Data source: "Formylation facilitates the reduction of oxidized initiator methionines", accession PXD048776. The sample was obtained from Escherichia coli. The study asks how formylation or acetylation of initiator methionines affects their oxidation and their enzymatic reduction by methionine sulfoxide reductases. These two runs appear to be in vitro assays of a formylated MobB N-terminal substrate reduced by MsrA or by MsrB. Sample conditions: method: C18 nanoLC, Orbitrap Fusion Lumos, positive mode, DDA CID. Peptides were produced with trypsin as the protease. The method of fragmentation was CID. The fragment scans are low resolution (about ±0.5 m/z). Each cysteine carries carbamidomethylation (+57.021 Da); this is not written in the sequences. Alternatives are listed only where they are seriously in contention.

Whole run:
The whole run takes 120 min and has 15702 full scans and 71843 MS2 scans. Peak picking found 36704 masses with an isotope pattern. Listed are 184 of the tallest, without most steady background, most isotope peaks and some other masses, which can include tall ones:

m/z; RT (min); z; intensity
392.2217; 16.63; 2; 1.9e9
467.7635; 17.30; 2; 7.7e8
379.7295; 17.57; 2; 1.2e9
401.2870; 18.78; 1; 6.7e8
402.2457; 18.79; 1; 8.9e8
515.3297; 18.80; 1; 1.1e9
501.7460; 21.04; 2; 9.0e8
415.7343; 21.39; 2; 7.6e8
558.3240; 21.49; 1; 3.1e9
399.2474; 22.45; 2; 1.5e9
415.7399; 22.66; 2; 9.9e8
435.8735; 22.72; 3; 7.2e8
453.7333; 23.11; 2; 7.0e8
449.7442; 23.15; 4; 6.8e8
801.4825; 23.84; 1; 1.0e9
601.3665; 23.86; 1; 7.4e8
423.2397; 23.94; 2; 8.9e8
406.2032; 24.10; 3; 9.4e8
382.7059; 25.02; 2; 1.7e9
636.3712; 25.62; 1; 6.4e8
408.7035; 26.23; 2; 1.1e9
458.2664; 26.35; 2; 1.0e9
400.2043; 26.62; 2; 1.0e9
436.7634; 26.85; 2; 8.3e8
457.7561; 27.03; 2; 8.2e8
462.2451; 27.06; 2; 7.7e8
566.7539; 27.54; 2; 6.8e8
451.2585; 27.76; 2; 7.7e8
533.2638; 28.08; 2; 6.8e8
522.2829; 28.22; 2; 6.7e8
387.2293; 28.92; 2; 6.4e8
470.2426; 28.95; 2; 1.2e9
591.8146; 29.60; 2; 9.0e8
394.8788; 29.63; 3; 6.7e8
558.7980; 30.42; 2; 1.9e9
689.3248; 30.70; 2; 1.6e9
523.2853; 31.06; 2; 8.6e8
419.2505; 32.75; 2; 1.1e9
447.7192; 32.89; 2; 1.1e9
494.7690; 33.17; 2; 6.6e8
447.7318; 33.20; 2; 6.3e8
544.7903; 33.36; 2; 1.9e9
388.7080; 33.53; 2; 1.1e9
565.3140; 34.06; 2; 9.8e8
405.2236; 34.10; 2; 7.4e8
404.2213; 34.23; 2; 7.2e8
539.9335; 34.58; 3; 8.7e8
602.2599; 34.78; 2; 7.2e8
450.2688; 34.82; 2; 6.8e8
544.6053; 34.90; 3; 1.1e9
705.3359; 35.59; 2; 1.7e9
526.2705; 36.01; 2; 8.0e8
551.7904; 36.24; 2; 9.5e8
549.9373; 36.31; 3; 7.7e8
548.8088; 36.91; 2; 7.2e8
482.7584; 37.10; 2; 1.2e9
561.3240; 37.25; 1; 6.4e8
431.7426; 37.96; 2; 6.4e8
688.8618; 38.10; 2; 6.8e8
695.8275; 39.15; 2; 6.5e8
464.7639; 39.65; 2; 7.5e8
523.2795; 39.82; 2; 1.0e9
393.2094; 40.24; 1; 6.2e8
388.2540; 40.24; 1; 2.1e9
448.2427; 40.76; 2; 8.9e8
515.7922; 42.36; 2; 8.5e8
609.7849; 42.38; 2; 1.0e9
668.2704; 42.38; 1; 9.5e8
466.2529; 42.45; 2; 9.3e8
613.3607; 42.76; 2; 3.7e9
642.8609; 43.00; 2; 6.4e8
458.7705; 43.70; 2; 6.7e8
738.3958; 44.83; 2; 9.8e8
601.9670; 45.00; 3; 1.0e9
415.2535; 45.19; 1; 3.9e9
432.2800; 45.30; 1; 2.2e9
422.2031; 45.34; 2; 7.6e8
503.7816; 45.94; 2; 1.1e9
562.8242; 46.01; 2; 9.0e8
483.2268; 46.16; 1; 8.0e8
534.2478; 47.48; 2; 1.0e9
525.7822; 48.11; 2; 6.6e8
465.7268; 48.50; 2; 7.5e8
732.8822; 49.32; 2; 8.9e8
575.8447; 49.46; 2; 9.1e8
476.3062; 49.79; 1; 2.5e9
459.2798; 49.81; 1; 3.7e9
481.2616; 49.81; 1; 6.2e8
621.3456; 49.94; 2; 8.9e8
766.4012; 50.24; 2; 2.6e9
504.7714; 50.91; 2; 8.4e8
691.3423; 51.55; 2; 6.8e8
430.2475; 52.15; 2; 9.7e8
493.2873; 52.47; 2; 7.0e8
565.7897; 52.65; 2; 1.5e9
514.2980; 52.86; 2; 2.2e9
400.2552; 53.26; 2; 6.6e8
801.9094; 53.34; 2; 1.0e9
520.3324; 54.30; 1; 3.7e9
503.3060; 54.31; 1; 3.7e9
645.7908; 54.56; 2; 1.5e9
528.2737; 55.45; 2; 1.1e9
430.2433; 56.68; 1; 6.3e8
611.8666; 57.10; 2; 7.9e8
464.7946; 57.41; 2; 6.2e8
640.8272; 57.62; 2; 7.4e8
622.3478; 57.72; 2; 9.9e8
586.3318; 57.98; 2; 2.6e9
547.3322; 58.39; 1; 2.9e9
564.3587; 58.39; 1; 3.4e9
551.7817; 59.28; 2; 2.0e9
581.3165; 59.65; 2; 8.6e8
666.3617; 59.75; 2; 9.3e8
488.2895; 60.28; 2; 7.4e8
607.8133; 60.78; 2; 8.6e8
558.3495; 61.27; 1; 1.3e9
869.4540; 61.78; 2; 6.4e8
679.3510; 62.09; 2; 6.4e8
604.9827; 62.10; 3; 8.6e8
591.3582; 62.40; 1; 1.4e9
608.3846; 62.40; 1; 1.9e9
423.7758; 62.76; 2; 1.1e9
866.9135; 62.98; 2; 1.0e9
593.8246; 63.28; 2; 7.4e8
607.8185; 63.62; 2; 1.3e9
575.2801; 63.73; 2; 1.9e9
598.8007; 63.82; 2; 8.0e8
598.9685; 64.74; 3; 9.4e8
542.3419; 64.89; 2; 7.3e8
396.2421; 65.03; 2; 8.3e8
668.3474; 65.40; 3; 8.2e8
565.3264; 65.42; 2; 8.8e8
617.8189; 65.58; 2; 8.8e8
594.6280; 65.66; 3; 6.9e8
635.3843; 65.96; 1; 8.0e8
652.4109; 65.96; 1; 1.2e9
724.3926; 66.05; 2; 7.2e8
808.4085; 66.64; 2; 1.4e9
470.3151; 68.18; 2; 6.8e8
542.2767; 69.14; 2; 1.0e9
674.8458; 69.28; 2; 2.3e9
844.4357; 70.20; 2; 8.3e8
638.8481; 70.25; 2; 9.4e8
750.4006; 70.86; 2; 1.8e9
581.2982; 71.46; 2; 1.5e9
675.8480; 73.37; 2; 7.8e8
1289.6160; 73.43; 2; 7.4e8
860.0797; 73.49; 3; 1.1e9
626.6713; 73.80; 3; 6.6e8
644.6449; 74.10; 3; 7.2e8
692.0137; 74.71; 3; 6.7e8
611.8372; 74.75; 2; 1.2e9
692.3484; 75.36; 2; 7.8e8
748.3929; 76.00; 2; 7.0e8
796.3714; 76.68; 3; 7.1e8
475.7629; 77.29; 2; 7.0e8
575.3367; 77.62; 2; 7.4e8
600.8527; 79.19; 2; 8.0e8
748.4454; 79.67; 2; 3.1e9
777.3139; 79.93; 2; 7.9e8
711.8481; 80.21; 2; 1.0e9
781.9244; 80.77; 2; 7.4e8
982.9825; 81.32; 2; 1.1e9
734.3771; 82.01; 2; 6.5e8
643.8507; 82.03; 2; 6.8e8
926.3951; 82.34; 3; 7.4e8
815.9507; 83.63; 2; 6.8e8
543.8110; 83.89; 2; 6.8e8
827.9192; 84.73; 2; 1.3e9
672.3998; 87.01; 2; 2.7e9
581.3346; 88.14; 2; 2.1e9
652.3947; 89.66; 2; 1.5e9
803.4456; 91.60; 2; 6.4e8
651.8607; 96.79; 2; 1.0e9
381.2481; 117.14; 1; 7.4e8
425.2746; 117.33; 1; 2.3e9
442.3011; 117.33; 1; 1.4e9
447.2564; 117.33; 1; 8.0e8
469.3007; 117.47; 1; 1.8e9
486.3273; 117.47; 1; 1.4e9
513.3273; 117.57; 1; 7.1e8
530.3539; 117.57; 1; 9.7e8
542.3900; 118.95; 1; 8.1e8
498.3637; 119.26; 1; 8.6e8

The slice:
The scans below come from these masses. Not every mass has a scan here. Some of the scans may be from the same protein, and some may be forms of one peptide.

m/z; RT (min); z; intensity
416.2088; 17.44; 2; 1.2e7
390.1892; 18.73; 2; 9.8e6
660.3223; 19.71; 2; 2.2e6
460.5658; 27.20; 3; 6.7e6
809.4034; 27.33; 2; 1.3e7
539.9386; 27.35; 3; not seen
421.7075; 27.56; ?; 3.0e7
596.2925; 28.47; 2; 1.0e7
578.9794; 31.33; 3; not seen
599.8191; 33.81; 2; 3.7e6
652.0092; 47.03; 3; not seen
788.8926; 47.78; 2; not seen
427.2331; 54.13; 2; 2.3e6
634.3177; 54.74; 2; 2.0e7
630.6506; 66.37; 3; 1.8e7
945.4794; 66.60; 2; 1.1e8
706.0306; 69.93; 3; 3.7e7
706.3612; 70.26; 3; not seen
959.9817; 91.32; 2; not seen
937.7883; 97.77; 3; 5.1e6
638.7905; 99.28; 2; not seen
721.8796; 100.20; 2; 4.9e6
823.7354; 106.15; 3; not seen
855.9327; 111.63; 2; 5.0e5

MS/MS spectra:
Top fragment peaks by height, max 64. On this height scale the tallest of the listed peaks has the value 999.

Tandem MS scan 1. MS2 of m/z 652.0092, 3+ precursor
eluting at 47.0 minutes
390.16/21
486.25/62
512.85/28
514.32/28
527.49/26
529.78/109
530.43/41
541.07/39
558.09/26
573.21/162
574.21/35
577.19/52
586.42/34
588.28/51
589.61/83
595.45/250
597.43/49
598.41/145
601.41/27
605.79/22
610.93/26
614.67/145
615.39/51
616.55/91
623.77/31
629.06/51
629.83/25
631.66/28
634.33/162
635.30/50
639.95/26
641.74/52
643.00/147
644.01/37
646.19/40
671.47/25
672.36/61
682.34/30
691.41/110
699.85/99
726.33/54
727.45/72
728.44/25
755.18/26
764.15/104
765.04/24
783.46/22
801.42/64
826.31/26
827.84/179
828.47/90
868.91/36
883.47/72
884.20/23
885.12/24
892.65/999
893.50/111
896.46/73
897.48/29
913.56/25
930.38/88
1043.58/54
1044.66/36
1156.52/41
Fragment matches:
573.21 → y(5)
672.36 → y(6) +V
801.42 → y(7) +E
930.38 → y(8) +E
529.78 → y(9) 2+ +K
586.42 → y(10) 2+ +L
614.67 → y(11) 2+ +G
699.85 → y(13) 2+ +VA
764.15 → y(14) 2+ +Q
827.84 → y(15) 2+ +Q
892.65 → y(16) 2+ +E
595.45 → y(16) 3+
726.33 → b(7)
783.46 → b(8) +G
896.46 → b(9) +L
512.85 → b(10) 2+ +K
691.41 → b(13) 2+ +EEV
868.91 → b(16) 2+ +PEE
589.61 → y(16)-H2O 3+ or y(16)-NH3 3+
574.21 → y(5) isotope
897.48 → b(9) isotope
Possible sequences:
1. AVEQQVAGLKEEVPEEAK (prob. 99%)
Protein: Ribonuclease R (rnr, P21499)

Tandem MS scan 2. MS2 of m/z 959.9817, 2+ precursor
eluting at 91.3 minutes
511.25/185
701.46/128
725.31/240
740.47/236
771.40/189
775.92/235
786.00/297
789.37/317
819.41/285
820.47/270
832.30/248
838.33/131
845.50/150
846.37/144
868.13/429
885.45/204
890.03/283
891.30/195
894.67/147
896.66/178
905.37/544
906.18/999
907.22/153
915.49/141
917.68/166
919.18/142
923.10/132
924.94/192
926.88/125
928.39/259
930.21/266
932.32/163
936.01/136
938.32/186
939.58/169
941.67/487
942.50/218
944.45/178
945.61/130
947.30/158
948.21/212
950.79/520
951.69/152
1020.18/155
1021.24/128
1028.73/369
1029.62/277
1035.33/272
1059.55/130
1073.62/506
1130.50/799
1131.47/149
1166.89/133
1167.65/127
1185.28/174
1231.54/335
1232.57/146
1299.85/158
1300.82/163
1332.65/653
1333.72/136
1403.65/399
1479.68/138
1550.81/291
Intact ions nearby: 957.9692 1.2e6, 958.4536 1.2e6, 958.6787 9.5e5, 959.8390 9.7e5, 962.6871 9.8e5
Fragment matches:
701.46 → y(7)
1073.62 → y(10) +PCD
1130.50 → y(11) +G
1231.54 → y(12) +T
1403.65 → y(14) +GD
1550.81 → y(15) +F
775.92 → y(15) 2+
868.13 → y(17) 2+ +AI
789.37 → b(8)
771.40 → b(8)-H2O
915.49 → a(10) or y(18)-H2O 2+
950.79 → parent-H2O 2+
1131.47 → y(11) isotope
1232.57 → y(12) isotope
Possible sequences:
1. ALAIFGDTGPCDAALDLAK (prob. 99%)
Protein: Ribonuclease BN (rbn, Q8XCZ0)

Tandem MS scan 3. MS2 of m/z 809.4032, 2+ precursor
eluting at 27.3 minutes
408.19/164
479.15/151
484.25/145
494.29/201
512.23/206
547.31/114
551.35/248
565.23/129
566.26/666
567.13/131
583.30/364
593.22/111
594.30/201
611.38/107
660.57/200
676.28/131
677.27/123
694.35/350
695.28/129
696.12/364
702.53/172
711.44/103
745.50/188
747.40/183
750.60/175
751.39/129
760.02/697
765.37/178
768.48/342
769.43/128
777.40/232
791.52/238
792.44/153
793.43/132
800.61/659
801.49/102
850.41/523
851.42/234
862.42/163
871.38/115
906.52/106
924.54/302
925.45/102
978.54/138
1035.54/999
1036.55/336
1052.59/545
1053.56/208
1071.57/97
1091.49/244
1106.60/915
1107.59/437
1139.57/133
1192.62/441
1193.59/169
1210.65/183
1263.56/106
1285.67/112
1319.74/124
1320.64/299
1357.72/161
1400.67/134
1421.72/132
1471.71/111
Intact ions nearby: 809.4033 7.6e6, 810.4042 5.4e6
Fragment matches:
408.19 → y(3) +M(+15.99)NK
479.15 → y(4) +A
566.26 → y(5) +S
694.35 → y(6) +Q
793.43 → y(7) +V
850.41 → y(8) +G
978.54 → y(9) +Q
1035.54 → y(10) +G
1106.60 → y(11) +A
1319.74 → y(14) +GGV
660.57 → y(14) 2+
696.12 → y(15) 2+ +A
745.50 → y(16) 2+ +V
512.23 → b(7)
583.30 → b(8) +A
768.48 → b(10) +GQ
924.54 → b(12) +GV
1052.59 → b(13) +Q
1139.57 → b(14) +S
1210.65 → b(15) +A
1357.72 → b(16) +M(+15.99)
1471.71 → b(17) +N
494.29 → b(7)-H2O
906.52 → b(12)-H2O
1192.62 → b(15)-H2O
484.25 → a(7)
800.61 → parent-H2O 2+
567.13 → y(5) isotope
695.28 → y(6) isotope
769.43 → b(10) isotope
851.42 → y(8) isotope
925.45 → b(12) isotope
1036.55 → y(10) isotope
1053.56 → b(13) isotope
1107.59 → y(11) isotope
Possible sequences:
1. GAVAGGVAGQGVQSAM(+15.99)NK (prob. 99%)
Protein: Outer membrane lipoprotein SlyB (slyB, P0A906)

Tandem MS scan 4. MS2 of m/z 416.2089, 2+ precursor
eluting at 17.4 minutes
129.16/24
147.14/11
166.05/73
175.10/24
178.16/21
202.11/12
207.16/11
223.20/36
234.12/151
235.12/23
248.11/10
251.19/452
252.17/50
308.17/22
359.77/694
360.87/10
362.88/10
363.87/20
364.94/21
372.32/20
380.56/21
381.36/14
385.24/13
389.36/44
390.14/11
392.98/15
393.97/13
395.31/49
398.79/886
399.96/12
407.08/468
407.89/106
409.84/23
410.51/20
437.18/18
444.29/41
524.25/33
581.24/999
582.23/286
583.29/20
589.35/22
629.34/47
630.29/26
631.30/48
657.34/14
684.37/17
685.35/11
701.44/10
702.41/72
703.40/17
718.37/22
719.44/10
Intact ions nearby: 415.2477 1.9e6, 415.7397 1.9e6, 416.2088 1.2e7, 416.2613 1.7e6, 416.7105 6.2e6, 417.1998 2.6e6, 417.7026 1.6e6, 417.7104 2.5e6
Fragment matches:
175.10 → y(1) +R
395.31 → y(3) +GY
524.25 → y(4) +E
581.24 → y(5) +G
718.37 → y(6) +H
359.77 → y(6) 2+
251.19 → b(2) +IH
308.17 → b(3) +G
234.12 → b(2)-NH3
223.20 → a(2)
629.34 → a(6)
407.08 → parent-H2O 2+
582.23 → y(5) isotope
719.44 → y(6) isotope
Possible sequences:
1. IHGEGYR (prob. 99%)
Protein: Aerobic respiration control protein ArcA (arcA, P0A9Q3)

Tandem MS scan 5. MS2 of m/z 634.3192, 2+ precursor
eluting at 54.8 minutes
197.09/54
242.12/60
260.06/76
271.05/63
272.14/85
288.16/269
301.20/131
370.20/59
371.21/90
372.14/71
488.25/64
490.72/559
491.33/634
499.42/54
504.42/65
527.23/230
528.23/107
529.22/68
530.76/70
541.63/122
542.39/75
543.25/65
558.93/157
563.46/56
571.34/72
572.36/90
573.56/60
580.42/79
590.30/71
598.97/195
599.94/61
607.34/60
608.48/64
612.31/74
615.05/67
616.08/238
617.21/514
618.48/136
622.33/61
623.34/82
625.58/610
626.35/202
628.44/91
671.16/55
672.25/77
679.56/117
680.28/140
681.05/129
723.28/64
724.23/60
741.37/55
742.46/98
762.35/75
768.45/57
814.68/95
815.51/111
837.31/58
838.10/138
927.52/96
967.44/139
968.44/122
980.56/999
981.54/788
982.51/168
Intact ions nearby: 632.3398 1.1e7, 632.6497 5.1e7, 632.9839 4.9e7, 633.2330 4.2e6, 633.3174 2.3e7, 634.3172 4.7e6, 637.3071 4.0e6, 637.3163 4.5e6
Fragment matches:
301.20 → y(3) +PGK
527.23 → y(5) +PE
768.45 → y(7) +QL
980.56 → y(9) +PD
490.72 → y(9) 2+
288.16 → b(2) +WT
741.37 → b(6)
967.44 → b(8) +PE
622.33 → y(6)-H2O
623.34 → y(6)-NH3
723.28 → b(6)-H2O
260.06 → a(2)
625.58 → parent-H2O 2+
528.23 → y(5) isotope
981.54 → y(9) isotope
Possible sequences:
1. WTPDQLPEPGK (prob. 99%)
Protein: Glucans biosynthesis protein G (mdoG, P67556)

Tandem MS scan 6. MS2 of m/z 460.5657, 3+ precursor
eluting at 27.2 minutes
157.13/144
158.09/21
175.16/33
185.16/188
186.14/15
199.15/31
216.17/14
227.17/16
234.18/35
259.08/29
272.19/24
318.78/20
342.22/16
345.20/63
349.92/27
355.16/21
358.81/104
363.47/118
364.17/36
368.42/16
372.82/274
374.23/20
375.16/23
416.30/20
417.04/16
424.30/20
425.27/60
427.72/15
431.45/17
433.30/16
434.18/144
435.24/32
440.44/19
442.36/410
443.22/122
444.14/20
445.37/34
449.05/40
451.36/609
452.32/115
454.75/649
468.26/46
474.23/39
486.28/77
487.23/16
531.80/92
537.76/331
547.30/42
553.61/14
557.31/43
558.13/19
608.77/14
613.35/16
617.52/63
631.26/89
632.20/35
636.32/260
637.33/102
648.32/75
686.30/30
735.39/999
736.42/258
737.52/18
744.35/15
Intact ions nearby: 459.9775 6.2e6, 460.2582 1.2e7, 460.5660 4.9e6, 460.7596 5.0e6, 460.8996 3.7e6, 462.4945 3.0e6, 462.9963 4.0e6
Fragment matches:
636.32 → y(5)
375.16 → y(6) 2+ +I
416.30 → b(4)
631.26 → b(6) +NT
372.82 → b(7) 2+ +I
632.20 → b(6) isotope
637.33 → y(5) isotope
Possible sequences:
1. KDDGNTIM(+31.99)VVQK (prob. 90%)
Protein: Outer membrane lipoprotein SlyB (slyB, P0A906)

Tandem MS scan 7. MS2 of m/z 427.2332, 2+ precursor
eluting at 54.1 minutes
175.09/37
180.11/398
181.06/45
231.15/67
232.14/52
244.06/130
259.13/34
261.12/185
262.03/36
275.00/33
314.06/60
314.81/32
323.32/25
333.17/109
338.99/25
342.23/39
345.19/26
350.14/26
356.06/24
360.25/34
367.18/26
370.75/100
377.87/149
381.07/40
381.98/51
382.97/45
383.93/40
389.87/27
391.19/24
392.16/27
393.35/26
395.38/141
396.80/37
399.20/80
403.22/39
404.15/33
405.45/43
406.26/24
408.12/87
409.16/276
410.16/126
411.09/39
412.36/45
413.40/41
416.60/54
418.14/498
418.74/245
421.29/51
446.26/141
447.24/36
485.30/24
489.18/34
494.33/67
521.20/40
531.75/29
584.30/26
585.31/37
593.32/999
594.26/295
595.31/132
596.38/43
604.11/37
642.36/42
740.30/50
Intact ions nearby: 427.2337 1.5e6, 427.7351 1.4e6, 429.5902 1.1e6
Fragment matches:
175.09 → y(1) +R
232.14 → y(2) +G
333.17 → y(3) +T
446.26 → y(4) +L
593.32 → y(5) +F
740.30 → y(6) +M(+15.99)
370.75 → y(6) 2+
261.12 → b(2) +LM(+15.99)
408.12 → b(3) +F
521.20 → b(4) +L
244.06 → b(2)-NH3
418.14 → parent-H2O 2+
447.24 → y(4) isotope
594.26 → y(5) isotope
Possible sequences:
1. LM(+15.99)FLTGR (prob. 99%)
Protein: Aerobic respiration control protein ArcA (arcA, P0A9Q3)

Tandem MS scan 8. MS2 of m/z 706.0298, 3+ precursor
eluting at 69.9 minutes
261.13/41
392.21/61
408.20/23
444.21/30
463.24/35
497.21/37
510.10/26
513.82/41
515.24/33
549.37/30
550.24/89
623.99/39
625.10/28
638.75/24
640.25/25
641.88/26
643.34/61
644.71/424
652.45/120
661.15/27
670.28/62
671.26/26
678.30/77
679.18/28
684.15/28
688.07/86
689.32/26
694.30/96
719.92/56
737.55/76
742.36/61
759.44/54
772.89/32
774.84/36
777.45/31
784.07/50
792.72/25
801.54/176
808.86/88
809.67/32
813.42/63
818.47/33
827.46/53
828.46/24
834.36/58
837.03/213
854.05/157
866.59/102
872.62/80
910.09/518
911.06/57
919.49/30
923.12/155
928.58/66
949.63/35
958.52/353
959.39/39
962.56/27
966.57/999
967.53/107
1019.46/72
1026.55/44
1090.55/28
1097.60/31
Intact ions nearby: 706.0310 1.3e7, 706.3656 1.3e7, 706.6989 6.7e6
Fragment matches:
261.13 → y(2) +NK
392.21 → y(3) +M
463.24 → y(4) +A
550.24 → y(5) +S
678.30 → y(6) +Q
777.45 → y(7) +V
834.36 → y(8) +G
962.56 → y(9) +Q
1019.46 → y(10) +G
1090.55 → y(11) +A
623.99 → y(13) 2+ +GV
652.45 → y(14) 2+ +G
688.07 → y(15) 2+ +A
737.55 → y(16) 2+ +V
772.89 → y(17) 2+ +A
801.54 → y(18) 2+ +G
837.03 → y(19) 2+ +A
872.62 → y(20) 2+ +A
923.12 → y(21) 2+ +T
958.52 → y(22) 2+ +A
444.21 → b(5)
515.24 → b(6) +A
643.34 → b(8) +GA
742.36 → b(9) +V
813.42 → b(10) +A
1026.55 → b(13) +GGV
513.82 → b(13) 2+
1097.60 → b(14) +A
549.37 → b(14) 2+
641.88 → b(16) 2+ +GQ
670.28 → b(17) 2+ +G
719.92 → b(18) 2+ +V
497.21 → b(6)-H2O
854.05 → b(21)-H2O 2+
679.18 → y(6) isotope
Possible sequences:
1. SLATAAGAVAGGVAGQGVQSAMNK (prob. 99%)
Protein: Outer membrane lipoprotein SlyB (slyB, P0A906)

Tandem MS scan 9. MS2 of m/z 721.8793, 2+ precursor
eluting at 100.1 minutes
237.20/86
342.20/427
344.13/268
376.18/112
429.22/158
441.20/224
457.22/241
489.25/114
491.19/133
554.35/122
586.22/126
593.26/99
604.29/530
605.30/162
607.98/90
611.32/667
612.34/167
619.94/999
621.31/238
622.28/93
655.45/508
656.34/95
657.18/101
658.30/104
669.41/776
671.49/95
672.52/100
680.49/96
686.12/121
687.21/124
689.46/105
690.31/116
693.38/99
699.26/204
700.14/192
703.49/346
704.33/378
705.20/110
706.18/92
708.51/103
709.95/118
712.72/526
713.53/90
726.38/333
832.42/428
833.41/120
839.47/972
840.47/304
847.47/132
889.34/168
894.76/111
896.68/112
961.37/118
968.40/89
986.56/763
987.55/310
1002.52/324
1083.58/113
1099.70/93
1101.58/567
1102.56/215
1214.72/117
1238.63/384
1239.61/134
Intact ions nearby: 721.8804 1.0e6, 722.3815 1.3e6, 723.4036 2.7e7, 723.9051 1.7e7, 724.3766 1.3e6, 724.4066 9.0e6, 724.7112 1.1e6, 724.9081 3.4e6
Fragment matches:
342.20 → y(3) +HVS
441.20 → y(4) +V
554.35 → y(5) +L
611.32 → y(6) +G
726.38 → y(7) +D
839.47 → y(8) +I
986.56 → y(9) +F
1099.70 → y(10) +L
1214.72 → y(11) +D
607.98 → y(11) 2+
344.13 → b(3) +LDD
457.22 → b(4) +L
604.29 → b(5) +F
832.42 → b(7) +ID
889.34 → b(8) +G
1002.52 → b(9) +L
1101.58 → b(10) +V
1238.63 → b(11) +H
619.94 → b(11) 2+
669.41 → b(12) 2+ +V
586.22 → b(5)-H2O
1083.58 → b(10)-H2O
429.22 → a(4)
712.72 → parent-H2O 2+
605.30 → b(5) isotope
612.34 → y(6) isotope
833.41 → b(7) isotope
840.47 → y(8) isotope
987.55 → y(9) isotope
1102.56 → b(10) isotope
1239.61 → b(11) isotope
Possible sequences:
1. LDDLFIDGLVHVS (prob. 99%)
Protein: Ribonuclease R (rnr, P21499)

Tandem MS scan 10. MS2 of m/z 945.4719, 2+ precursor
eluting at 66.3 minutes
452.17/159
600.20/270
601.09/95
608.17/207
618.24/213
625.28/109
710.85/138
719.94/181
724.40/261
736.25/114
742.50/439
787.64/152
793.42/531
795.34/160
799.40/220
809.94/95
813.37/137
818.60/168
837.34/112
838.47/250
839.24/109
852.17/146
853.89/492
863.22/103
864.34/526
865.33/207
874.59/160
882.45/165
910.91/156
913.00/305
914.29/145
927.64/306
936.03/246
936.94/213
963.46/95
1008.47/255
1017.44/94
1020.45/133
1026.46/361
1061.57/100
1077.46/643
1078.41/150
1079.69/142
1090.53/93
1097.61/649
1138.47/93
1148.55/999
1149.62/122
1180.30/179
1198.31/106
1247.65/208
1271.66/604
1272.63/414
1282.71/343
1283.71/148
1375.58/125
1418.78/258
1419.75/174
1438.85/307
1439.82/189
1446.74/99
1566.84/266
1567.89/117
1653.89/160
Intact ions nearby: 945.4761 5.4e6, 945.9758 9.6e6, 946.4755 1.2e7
Against scan 8, the neutral mass is about 226.14 Da lighter. Shared peaks include scan 8's b(9), b(10), b(13) and b(14). Moved by the same mass: scan 8's y(6) to 452.17 (y(4) here), y(8) to 608.17 (y(6) here), y(9) to 736.25 (y(7) here), y(10) to 793.42 (y(8) here), y(11) to 864.34 (y(9) here).
Fragment matches:
452.17 → y(4)
608.17 → y(6) +GV
736.25 → y(7) +Q
793.42 → y(8) +G
864.34 → y(9) +A
963.46 → y(10) +V
1020.45 → y(11) +G
1077.46 → y(12) +G
1148.55 → y(13) +A
1247.65 → y(14) +V
1375.58 → y(16) +GA
1446.74 → y(17) +A
742.50 → b(9)
813.37 → b(10) +A
927.64 → b(12) +GG
1026.46 → b(13) +V
1097.61 → b(14) +A
1282.71 → b(16) +GQ
1438.85 → b(18) +GV
1566.84 → b(19) +Q
1653.89 → b(20) +S
625.28 → b(8)-H2O
724.40 → b(9)-H2O
1079.69 → b(14)-H2O
865.33 → y(9) isotope
1078.41 → y(12) isotope
1149.62 → y(13) isotope
1283.71 → b(16) isotope
1439.82 → b(18) isotope
1567.89 → b(19) isotope
Possible sequences:
1. SLATAAGAVAGGVAGQGVQSAM(+15.99) (prob. 99%)
Protein: Outer membrane lipoprotein SlyB (slyB, P0A906)

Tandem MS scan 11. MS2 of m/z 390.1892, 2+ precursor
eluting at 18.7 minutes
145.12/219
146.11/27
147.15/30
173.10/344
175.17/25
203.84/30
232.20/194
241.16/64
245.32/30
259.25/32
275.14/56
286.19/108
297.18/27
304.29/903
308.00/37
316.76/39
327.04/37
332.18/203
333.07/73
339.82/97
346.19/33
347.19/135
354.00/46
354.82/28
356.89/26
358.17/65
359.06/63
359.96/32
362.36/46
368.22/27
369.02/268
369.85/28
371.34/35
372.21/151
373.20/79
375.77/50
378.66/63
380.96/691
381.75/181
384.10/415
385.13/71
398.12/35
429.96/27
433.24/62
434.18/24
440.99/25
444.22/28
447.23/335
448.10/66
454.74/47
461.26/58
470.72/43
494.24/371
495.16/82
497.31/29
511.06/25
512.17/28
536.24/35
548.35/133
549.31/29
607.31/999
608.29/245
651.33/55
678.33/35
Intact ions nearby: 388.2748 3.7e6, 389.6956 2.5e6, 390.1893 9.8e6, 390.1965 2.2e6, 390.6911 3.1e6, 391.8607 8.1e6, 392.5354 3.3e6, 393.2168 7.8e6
Fragment matches:
175.17 → y(1) +R
232.20 → y(2) +G
347.19 → y(3) +D
494.24 → y(4) +M(+15.99)
607.31 → y(5) +L
304.29 → y(5) 2+
678.33 → y(6) +A
339.82 → y(6) 2+
173.10 → b(2) +TA
286.19 → b(3) +L
433.24 → b(4) +M(+15.99)
548.35 → b(5) +D
145.12 → a(2)
380.96 → parent-H2O 2+
434.18 → b(4) isotope
495.16 → y(4) isotope
549.31 → b(5) isotope
608.29 → y(5) isotope
Possible sequences:
1. TALM(+15.99)DGR (prob. 99%)
Protein: Acetate kinase (ackA, P0A6A5)

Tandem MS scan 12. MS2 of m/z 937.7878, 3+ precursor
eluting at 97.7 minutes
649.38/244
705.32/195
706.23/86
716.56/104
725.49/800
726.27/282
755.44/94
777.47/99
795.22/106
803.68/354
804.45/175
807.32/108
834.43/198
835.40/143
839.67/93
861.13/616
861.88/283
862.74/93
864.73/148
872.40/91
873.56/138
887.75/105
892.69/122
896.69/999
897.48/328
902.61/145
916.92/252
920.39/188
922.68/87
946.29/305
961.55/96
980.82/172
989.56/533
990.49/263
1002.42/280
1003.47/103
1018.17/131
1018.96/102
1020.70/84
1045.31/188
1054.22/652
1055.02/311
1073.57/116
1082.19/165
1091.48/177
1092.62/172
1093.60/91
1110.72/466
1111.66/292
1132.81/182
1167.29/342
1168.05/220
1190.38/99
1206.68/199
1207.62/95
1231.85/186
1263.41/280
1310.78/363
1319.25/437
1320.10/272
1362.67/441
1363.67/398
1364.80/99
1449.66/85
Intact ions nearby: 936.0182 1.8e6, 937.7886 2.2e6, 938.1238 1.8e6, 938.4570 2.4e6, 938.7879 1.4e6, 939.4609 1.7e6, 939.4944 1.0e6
Fragment matches:
649.38 → y(5)
777.47 → y(6) +Q
1449.66 → y(12)
725.49 → y(12) 2+
803.68 → y(13) 2+ +R
861.13 → y(14) 2+ +D
896.69 → y(15) 2+ +A
946.29 → y(16) 2+ +V
989.56 → y(17) 2+ +S
1054.22 → y(18) 2+ +E
1110.72 → y(19) 2+ +L
1167.29 → y(20) 2+ +L
1231.85 → y(21) 2+ +E
705.32 → b(6)
834.43 → b(7) +E
1091.48 → b(10) +SVA
1362.67 → b(12) +DR
961.55 → b(17) 2+
1018.17 → b(18) 2+ +L
1082.19 → b(19) 2+ +Q
1132.81 → b(20) 2+ +T
1319.25 → b(23) 2+ +M(+15.99)LL
1002.42 → b(9)-H2O
706.23 → b(6) isotope
1003.47 → b(9)-H2O isotope
1363.67 → b(12) isotope
Possible sequences:
1. DYAELLESVADRPDAEM(+15.99)LQTM(+15.99)LLR (prob. 99%)
Protein: Ribonuclease R (rnr, P21499)

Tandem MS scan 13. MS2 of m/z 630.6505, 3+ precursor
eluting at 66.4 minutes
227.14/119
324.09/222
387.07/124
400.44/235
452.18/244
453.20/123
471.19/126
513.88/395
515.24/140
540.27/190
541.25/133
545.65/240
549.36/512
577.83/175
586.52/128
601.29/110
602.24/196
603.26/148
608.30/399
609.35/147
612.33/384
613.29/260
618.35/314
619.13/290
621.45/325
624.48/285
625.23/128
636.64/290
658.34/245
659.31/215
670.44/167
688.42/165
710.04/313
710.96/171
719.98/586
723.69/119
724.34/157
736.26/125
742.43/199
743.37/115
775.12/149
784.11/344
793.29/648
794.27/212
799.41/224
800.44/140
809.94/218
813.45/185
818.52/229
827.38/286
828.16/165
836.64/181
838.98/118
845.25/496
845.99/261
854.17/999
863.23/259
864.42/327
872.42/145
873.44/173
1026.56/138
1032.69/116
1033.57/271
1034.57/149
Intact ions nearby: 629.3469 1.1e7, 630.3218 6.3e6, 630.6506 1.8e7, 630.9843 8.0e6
The same neutral mass as scan 10, in a different charge state and at about the same time. The peaks in common include that scan's b(9), b(10), b(13), y(4), y(6), y(7), y(8) and y(9).
Fragment matches:
324.09 → y(3) +SAM(+15.99)
452.18 → y(4) +Q
608.30 → y(6) +GV
736.26 → y(7) +Q
793.29 → y(8) +G
864.42 → y(9) +A
515.24 → b(6)
742.43 → b(9) +GAV
813.45 → b(10) +A
1026.56 → b(13) +GGV
513.88 → b(13) 2+
549.36 → b(14) 2+ +A
577.83 → b(15) 2+ +G
670.44 → b(17) 2+ +QG
719.98 → b(18) 2+ +V
784.11 → b(19) 2+ +Q
827.38 → b(20) 2+ +S
863.23 → b(21) 2+ +A
854.17 → b(21)-H2O 2+
609.35 → y(6) isotope
743.37 → b(9) isotope
794.27 → y(8) isotope
Possible sequences:
1. SLATAAGAVAGGVAGQGVQSAM(+15.99) (prob. 90%)
Protein: Outer membrane lipoprotein SlyB (slyB, P0A906)

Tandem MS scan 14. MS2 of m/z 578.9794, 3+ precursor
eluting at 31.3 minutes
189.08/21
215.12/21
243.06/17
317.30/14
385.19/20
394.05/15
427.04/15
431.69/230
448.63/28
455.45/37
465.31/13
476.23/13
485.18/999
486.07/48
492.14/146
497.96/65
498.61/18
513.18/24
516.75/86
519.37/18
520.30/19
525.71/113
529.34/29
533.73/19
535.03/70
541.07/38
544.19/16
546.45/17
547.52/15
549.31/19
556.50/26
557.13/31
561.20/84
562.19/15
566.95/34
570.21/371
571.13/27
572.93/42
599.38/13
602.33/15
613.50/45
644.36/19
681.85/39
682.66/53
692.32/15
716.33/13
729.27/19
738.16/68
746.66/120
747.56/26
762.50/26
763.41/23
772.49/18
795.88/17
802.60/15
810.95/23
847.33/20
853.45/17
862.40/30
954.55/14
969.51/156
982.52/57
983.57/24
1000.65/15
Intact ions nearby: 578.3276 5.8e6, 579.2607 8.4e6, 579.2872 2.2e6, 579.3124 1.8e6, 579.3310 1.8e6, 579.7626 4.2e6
Fragment matches:
982.52 → y(10)
613.50 → y(12) 2+ +DK
681.85 → y(13) 2+ +H
746.66 → y(14) 2+ +E
810.95 → y(15) 2+ +E
215.12 → a(2)
983.57 → y(10) isotope
Possible sequences:
1. IEEHDKPGALNAQALK with an M+1 precursor (prob. 80%)
Protein: Ribonuclease BN (rbn, Q8XCZ0), if the peptide is right

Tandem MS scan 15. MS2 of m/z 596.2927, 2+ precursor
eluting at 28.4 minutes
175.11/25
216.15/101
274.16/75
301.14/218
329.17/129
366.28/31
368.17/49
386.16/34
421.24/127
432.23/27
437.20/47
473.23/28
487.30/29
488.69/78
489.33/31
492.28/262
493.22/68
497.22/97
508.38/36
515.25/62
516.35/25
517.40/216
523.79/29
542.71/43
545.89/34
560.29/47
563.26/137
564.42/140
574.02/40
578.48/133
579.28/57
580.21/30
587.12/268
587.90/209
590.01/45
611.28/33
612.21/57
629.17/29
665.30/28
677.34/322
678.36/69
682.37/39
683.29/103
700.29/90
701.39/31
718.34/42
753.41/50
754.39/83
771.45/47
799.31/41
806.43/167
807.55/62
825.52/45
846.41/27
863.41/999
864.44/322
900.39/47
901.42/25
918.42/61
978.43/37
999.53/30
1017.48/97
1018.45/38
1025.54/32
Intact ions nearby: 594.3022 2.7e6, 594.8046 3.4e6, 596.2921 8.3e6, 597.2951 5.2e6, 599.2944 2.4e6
Fragment matches:
175.11 → y(1) +R
274.16 → y(2) +V
421.24 → y(3) +M(+15.99)
492.28 → y(4) +A
563.26 → y(5) +A
677.34 → y(6) +N
806.43 → y(7) +E
863.41 → y(8) +G
432.23 → y(8) 2+
517.40 → y(10) 2+ +GI
545.89 → y(11) 2+ +G
216.15 → b(3) +TGG
329.17 → b(4) +I
386.16 → b(5) +G
515.25 → b(6) +E
700.29 → b(8) +NA
771.45 → b(9) +A
918.42 → b(10) +M(+15.99)
1017.48 → b(11) +V
846.41 → y(8)-NH3
368.17 → b(5)-H2O
497.22 → b(6)-H2O
611.28 → b(7)-H2O
612.21 → b(7)-NH3
682.37 → b(8)-H2O
683.29 → b(8)-NH3
753.41 → b(9)-H2O
754.39 → b(9)-NH3
900.39 → b(10)-H2O
999.53 → b(11)-H2O
301.14 → a(4)
487.30 → a(6)
587.12 → parent-H2O 2+
493.22 → y(4) isotope
516.35 → b(6) isotope
678.36 → y(6) isotope
701.39 → b(8) isotope
807.55 → y(7) isotope
864.44 → y(8) isotope
1018.45 → b(11) isotope
Possible sequences:
1. TGGIGENAAM(+15.99)VR (prob. 99%)
Protein: Acetate kinase (ackA, P0A6A5)

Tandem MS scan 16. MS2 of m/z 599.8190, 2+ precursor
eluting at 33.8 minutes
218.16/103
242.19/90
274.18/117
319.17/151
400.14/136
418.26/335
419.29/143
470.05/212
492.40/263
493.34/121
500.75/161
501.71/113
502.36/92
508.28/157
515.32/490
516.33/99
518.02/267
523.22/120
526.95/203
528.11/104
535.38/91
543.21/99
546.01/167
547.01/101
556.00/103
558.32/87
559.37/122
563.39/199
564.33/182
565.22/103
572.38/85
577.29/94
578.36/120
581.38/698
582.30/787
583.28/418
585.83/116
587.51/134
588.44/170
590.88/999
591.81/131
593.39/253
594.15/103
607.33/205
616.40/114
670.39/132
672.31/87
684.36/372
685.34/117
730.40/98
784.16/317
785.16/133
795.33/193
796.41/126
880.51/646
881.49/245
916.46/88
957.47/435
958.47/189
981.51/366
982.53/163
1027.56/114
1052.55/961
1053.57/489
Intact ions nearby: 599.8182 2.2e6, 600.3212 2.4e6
Fragment matches:
218.16 → y(2) +AQ
319.17 → y(3) +T
418.26 → y(4) +V
515.32 → y(5) +P
616.40 → y(6) +T
957.47 → y(9) +PED
242.19 → b(2) +KL
684.36 → b(6)
880.51 → b(8) +PV
981.51 → b(9) +T
1052.55 → b(10) +A
590.88 → parent-H2O 2+
516.33 → y(5) isotope
685.34 → b(6) isotope
881.49 → b(8) isotope
958.47 → y(9) isotope
982.53 → b(9) isotope
1053.57 → b(10) isotope
Possible sequences:
1. KLPEDTPVTAQ (prob. 99%)
Protein: Glucans biosynthesis protein G (mdoG, P67556)

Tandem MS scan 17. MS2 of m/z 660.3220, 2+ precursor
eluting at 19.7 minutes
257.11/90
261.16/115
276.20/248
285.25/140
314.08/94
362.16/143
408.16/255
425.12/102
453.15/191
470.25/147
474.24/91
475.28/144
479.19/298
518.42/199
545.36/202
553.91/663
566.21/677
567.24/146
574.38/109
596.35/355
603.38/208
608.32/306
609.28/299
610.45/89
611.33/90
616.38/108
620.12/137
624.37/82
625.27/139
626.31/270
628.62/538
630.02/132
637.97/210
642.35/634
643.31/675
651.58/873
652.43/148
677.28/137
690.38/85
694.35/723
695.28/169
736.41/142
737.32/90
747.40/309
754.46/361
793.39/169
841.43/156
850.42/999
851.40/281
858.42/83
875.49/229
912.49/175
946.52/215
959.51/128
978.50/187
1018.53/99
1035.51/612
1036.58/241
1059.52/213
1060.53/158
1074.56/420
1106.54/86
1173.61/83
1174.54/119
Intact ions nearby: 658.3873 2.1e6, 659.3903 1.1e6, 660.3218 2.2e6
Against scan 3, this peptide measures about 298.16 Da lighter. Shared peaks include that scan's y(4), y(5), y(6), y(7), y(8), y(9), y(10) and y(11). Moved by the same mass: that scan's b(8) to 285.25 (b(4) here), b(10) to 470.25 (b(6) here), b(12) to 626.31 (b(8) here), b(13) to 754.46 (b(9) here), b(14) to 841.43 (b(10) here).
Fragment matches:
261.16 → y(2) +NK
408.16 → y(3) +M(+15.99)
479.19 → y(4) +A
566.21 → y(5) +S
694.35 → y(6) +Q
793.39 → y(7) +V
850.42 → y(8) +G
978.50 → y(9) +Q
1035.51 → y(10) +G
518.42 → y(10) 2+
1106.54 → y(11) +A
553.91 → y(11) 2+
603.38 → y(12) 2+ +V
285.25 → b(4)
470.25 → b(6) +GQ
626.31 → b(8) +GV
754.46 → b(9) +Q
841.43 → b(10) +S
912.49 → b(11) +A
1059.52 → b(12) +M(+15.99)
1173.61 → b(13) +N
677.28 → y(6)-NH3
453.15 → b(6)-NH3
608.32 → b(8)-H2O
736.41 → b(9)-H2O
257.11 → a(4)
651.58 → parent-H2O 2+
567.24 → y(5) isotope
695.28 → y(6) isotope
851.40 → y(8) isotope
1036.58 → y(10) isotope
1060.53 → b(12) isotope
Possible sequences:
1. GGVAGQGVQSAM(+15.99)NK (prob. 99%)
Protein: Outer membrane lipoprotein SlyB (slyB, P0A906)

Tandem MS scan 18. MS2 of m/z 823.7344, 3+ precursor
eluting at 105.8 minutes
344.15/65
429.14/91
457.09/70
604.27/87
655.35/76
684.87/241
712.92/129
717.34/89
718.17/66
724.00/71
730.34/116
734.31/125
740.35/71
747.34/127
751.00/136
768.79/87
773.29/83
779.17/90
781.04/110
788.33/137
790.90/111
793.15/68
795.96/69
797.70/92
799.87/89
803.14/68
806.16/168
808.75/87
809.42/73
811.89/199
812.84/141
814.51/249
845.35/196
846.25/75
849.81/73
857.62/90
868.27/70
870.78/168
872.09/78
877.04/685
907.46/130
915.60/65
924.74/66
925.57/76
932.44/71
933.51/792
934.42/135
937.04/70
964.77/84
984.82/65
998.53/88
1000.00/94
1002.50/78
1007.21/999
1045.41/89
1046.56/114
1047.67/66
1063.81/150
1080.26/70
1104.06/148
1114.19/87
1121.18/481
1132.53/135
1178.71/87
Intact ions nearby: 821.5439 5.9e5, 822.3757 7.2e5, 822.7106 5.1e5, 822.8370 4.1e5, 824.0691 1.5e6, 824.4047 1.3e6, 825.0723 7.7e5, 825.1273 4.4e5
Compared with scan 9, this peptide measures about 1026.44 Da heavier. Shared peaks include scan 9's b(3), b(5) and b(9). Moved by the same mass, divided by the ion's charge: scan 9's y(11) 2+ to 1121.18 (y(19) 2+ here).
Fragment matches:
730.34 → y(5)
845.35 → y(6) +D
1045.41 → y(8) +SL
1132.53 → y(9) +S
684.87 → y(11) 2+ +HV
734.31 → y(12) 2+ +V
790.90 → y(13) 2+ +L
877.04 → y(15) 2+ +DG
933.51 → y(16) 2+ +I
1007.21 → y(17) 2+ +F
1063.81 → y(18) 2+ +L
1121.18 → y(19) 2+ +D
1178.71 → y(20) 2+ +D
344.15 → b(3) +LDD
604.27 → b(5) +LF
717.34 → b(6) +I
1002.50 → b(9) +DGL
712.92 → b(13) 2+
870.78 → b(16) 2+ +SLD
814.51 → b(7)-H2O
846.25 → y(6) isotope
Possible sequences:
1. LDDLFIDGLVHVSSLDNDYYR (prob. 99%)
Protein: Ribonuclease R (rnr, P21499)

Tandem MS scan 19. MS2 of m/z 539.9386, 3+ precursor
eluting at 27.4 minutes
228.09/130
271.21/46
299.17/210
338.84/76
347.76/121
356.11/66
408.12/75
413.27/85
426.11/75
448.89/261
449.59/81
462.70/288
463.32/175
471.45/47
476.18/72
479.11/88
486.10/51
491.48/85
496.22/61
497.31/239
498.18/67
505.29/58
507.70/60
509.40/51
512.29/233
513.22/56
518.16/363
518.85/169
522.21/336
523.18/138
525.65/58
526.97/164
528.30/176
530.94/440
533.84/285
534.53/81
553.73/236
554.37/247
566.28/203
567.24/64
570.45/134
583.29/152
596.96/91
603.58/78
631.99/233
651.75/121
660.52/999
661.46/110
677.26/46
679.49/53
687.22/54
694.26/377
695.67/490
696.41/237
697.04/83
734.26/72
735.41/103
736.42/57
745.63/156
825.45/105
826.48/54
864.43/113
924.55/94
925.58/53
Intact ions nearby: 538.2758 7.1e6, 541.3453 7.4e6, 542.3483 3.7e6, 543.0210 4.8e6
Same neutral mass as scan 3, in a different charge state and at about the same time. Shared peaks include scan 3's b(12), y(3), y(4), y(5), y(6), y(14) 2+, y(15) 2+ and y(16) 2+.
Fragment matches:
408.12 → y(3) +M(+15.99)NK
479.11 → y(4) +A
566.28 → y(5) +S
694.26 → y(6) +Q
347.76 → y(6) 2+
518.16 → y(10) 2+
553.73 → y(11) 2+ +A
631.99 → y(13) 2+ +GV
660.52 → y(14) 2+ +G
695.67 → y(15) 2+ +A
745.63 → y(16) 2+ +V
228.09 → b(3) +GAV
299.17 → b(4) +A
356.11 → b(5) +G
512.29 → b(7) +GV
583.29 → b(8) +A
825.45 → b(11) +GQG
924.55 → b(12) +V
462.70 → b(12) 2+
526.97 → b(13) 2+ +Q
570.45 → b(14) 2+ +S
679.49 → b(16) 2+ +AM(+15.99)
677.26 → y(6)-NH3
596.96 → b(15)-H2O 2+
271.21 → a(4)
413.27 → b(6) or b(11) 2+
513.22 → b(7) isotope
567.24 → y(5) isotope
826.48 → b(11) isotope
925.58 → b(12) isotope
Possible sequences:
1. GAVAGGVAGQGVQSAM(+15.99)NK (prob. 99%)
Protein: Outer membrane lipoprotein SlyB (slyB, P0A906)

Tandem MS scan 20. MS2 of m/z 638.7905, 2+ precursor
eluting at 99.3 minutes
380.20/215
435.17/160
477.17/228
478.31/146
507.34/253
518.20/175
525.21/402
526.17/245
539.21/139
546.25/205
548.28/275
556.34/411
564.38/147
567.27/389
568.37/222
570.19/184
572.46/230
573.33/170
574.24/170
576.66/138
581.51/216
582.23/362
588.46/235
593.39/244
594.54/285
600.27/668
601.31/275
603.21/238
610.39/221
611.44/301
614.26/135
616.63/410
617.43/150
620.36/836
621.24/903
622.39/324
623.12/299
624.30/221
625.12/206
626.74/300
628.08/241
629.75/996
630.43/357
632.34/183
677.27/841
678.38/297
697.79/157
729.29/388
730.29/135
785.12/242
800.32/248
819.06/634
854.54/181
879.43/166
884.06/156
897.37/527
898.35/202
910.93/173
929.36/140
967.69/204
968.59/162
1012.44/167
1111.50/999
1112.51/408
Fragment matches:
380.20 → y(3) +DVF
600.27 → y(5) +GY
729.29 → y(6) +E
800.32 → y(7) +A
929.36 → y(8) +E
477.17 → b(4)
548.28 → b(5) +A
677.27 → b(6) +E
897.37 → b(8) +GY
1012.44 → b(9) +D
1111.50 → b(10) +V
879.43 → b(8)-H2O
629.75 → parent-H2O 2+
601.31 → y(5) isotope
678.38 → b(6) isotope
730.29 → y(6) isotope
898.35 → b(8) isotope
1112.51 → b(10) isotope
Possible sequences:
1. SIFEAEGYDVF (prob. 99%)
Protein: Aerobic respiration control protein ArcA (arcA, P0A9Q3)

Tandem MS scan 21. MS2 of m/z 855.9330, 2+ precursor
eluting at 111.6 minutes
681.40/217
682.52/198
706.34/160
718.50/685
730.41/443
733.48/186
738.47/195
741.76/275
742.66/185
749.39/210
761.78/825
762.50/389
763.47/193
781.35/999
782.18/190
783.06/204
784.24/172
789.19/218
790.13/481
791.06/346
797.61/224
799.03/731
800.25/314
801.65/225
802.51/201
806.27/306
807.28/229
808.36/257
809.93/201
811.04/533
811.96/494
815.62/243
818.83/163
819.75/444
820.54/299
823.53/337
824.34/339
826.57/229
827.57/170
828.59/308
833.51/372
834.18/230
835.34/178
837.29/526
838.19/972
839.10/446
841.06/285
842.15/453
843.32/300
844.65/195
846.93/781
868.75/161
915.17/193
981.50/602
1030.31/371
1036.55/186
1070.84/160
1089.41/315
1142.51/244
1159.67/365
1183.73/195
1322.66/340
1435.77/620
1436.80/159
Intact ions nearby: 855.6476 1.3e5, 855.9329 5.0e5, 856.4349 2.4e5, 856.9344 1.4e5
Fragment matches:
681.40 → y(6)
981.50 → y(9) +NGE
730.41 → b(7)
1159.67 → b(11)
1322.66 → b(12) +Y
1435.77 → b(13) +L
826.57 → b(8)-H2O
1142.51 → b(11)-NH3
846.93 → parent-H2O 2+
1436.80 → b(13) isotope
Possible sequences:
1. FAIIDAVNGEEYLSGL (prob. 90%)
Protein: Acetate kinase (ackA, P0A6A5)

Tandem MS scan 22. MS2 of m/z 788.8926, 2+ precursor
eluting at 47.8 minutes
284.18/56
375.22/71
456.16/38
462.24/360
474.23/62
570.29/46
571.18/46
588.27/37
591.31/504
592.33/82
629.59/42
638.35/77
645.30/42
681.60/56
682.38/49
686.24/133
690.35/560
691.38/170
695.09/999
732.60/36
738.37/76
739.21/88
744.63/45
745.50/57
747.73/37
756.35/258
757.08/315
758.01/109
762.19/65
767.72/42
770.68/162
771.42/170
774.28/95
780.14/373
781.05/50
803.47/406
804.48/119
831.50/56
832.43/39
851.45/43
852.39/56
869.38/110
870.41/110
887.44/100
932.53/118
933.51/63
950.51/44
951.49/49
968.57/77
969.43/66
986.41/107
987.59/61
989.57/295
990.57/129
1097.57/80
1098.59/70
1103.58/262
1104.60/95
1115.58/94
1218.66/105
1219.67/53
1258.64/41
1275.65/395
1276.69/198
Fragment matches:
375.22 → y(3) +TVR
462.24 → y(4) +S
591.31 → y(5) +E
690.35 → y(6) +V
803.47 → y(7) +I
932.53 → y(8) +E
989.57 → y(9) +G
1103.58 → y(10) +N
1218.66 → y(11) +D
1275.65 → y(12) +G
638.35 → y(12) 2+
695.09 → y(13) 2+ +I
738.37 → y(14) 2+ +S
474.23 → b(5)
588.27 → b(6) +N
645.30 → b(7) +G
774.28 → b(8) +E
887.44 → b(9) +I
986.41 → b(10) +V
1115.58 → b(11) +E
1258.64 → y(12)-NH3
284.18 → b(3)-H2O
456.16 → b(5)-H2O
570.29 → b(6)-H2O
756.35 → b(8)-H2O
869.38 → b(9)-H2O
968.57 → b(10)-H2O
1097.57 → b(11)-H2O
780.14 → parent-H2O 2+
592.33 → y(5) isotope
691.38 → y(6) isotope
804.48 → y(7) isotope
933.51 → y(8) isotope
987.59 → b(10) isotope
990.57 → y(9) isotope
1104.60 → y(10) isotope
1219.67 → y(11) isotope
1276.69 → y(12) isotope
Possible sequences:
1. TSIGDNGEIVESTVR (prob. 99%)
Protein: Glucans biosynthesis protein G (mdoG, P67556)

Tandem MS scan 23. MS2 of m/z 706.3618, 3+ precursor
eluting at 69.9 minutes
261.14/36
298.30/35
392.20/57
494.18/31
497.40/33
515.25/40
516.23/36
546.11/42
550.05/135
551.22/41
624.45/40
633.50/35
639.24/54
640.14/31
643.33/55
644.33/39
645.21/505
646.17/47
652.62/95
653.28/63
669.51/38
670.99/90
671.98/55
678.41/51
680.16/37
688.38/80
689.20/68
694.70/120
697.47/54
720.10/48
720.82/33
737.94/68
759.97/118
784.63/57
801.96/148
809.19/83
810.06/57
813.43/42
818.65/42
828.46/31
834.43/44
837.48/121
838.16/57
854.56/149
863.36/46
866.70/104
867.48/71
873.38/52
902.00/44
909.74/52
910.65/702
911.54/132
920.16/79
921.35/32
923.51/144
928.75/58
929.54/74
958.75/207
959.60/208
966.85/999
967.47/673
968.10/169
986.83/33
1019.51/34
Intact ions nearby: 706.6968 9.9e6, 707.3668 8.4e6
Relative to scan 8, this peptide measures about 1.00 Da heavier. The peaks in common include that scan's y(13) 2+, y(14) 2+, y(15) 2+, y(16) 2+, y(18) 2+, y(19) 2+, y(21) 2+ and y(22) 2+.
Fragment matches:
261.14 → y(2) +NK
392.20 → y(3) +M
678.41 → y(6) +QSA
834.43 → y(8) +GV
624.45 → y(13) 2+
652.62 → y(14) 2+ +G
688.38 → y(15) 2+ +A
737.94 → y(16) 2+ +V
801.96 → y(18) 2+ +GA
837.48 → y(19) 2+ +A
923.51 → y(21) 2+ +TA
958.75 → y(22) 2+ +A
515.25 → b(6)
643.33 → b(8) +GA
813.43 → b(10) +VA
670.99 → b(17) 2+
854.56 → b(21)-H2O 2+
Possible sequences:
1. SLATAAGAVAGGVAGQ(+0.98)GVQSAMNK (prob. 80%)
Protein: Outer membrane lipoprotein SlyB (slyB, P0A906), if the peptide is right

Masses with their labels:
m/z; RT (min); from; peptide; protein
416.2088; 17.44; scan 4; IHGEGYR; arcA
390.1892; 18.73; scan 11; TALM(+15.99)DGR; ackA
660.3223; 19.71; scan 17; GGVAGQGVQSAM(+15.99)NK; slyB
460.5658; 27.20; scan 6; KDDGNTIM(+31.99)VVQK; slyB
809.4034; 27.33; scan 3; GAVAGGVAGQGVQSAM(+15.99)NK; slyB
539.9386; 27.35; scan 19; GAVAGGVAGQGVQSAM(+15.99)NK; slyB
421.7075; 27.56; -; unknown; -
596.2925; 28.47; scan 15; TGGIGENAAM(+15.99)VR; ackA
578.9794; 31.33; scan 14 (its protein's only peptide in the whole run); IEEHDKPGALNAQALK with an M+1 precursor (uncertain); rbn, if the peptide is right (rests on one peptide)
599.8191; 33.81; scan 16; KLPEDTPVTAQ; mdoG
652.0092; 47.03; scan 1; AVEQQVAGLKEEVPEEAK; rnr
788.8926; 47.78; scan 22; TSIGDNGEIVESTVR; mdoG
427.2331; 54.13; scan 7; LM(+15.99)FLTGR; arcA
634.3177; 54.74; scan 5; WTPDQLPEPGK; mdoG
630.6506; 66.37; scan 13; SLATAAGAVAGGVAGQGVQSAM(+15.99); slyB
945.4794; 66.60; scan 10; SLATAAGAVAGGVAGQGVQSAM(+15.99); slyB
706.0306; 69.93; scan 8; SLATAAGAVAGGVAGQGVQSAMNK; slyB
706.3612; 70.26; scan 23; SLATAAGAVAGGVAGQ(+0.98)GVQSAMNK (uncertain); slyB, if the peptide is right
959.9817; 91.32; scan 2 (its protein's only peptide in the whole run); ALAIFGDTGPCDAALDLAK; rbn (rests on one peptide)
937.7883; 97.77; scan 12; DYAELLESVADRPDAEM(+15.99)LQTM(+15.99)LLR; rnr
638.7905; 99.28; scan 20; SIFEAEGYDVF; arcA
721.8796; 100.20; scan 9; LDDLFIDGLVHVS; rnr
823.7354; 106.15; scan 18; LDDLFIDGLVHVSSLDNDYYR; rnr
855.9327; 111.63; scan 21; FAIIDAVNGEEYLSGL; ackA

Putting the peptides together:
- Scans 1, 9, 12 and 18: 4 peptides of Ribonuclease R (rnr, P21499). These scans cover residues 240-257, 518-541 and 663-683 of its 813 residues.
- Scans 3, 6, 8, 10, 13, 17 and 19: 5 peptides of Outer membrane lipoprotein SlyB (slyB, P0A906). These scans cover residues 85-108 and 118-129 of its 155 residues. Scan 23 may belong here too.
- Scans 4, 7 and 20: 3 peptides of Aerobic respiration control protein ArcA (arcA, P0A9Q3). These scans cover residues 21-31, 77-83 and 225-231 of its 238 residues.
- Scans 5, 16 and 22: 3 peptides of Glucans biosynthesis protein G (mdoG, P67556). These scans cover residues 367-377 and 438-463 of its 511 residues.
- Scans 11, 15 and 21: 3 peptides of Acetate kinase (ackA, P0A6A5). These scans cover residues 18-33, 318-324 and 331-342 of its 400 residues.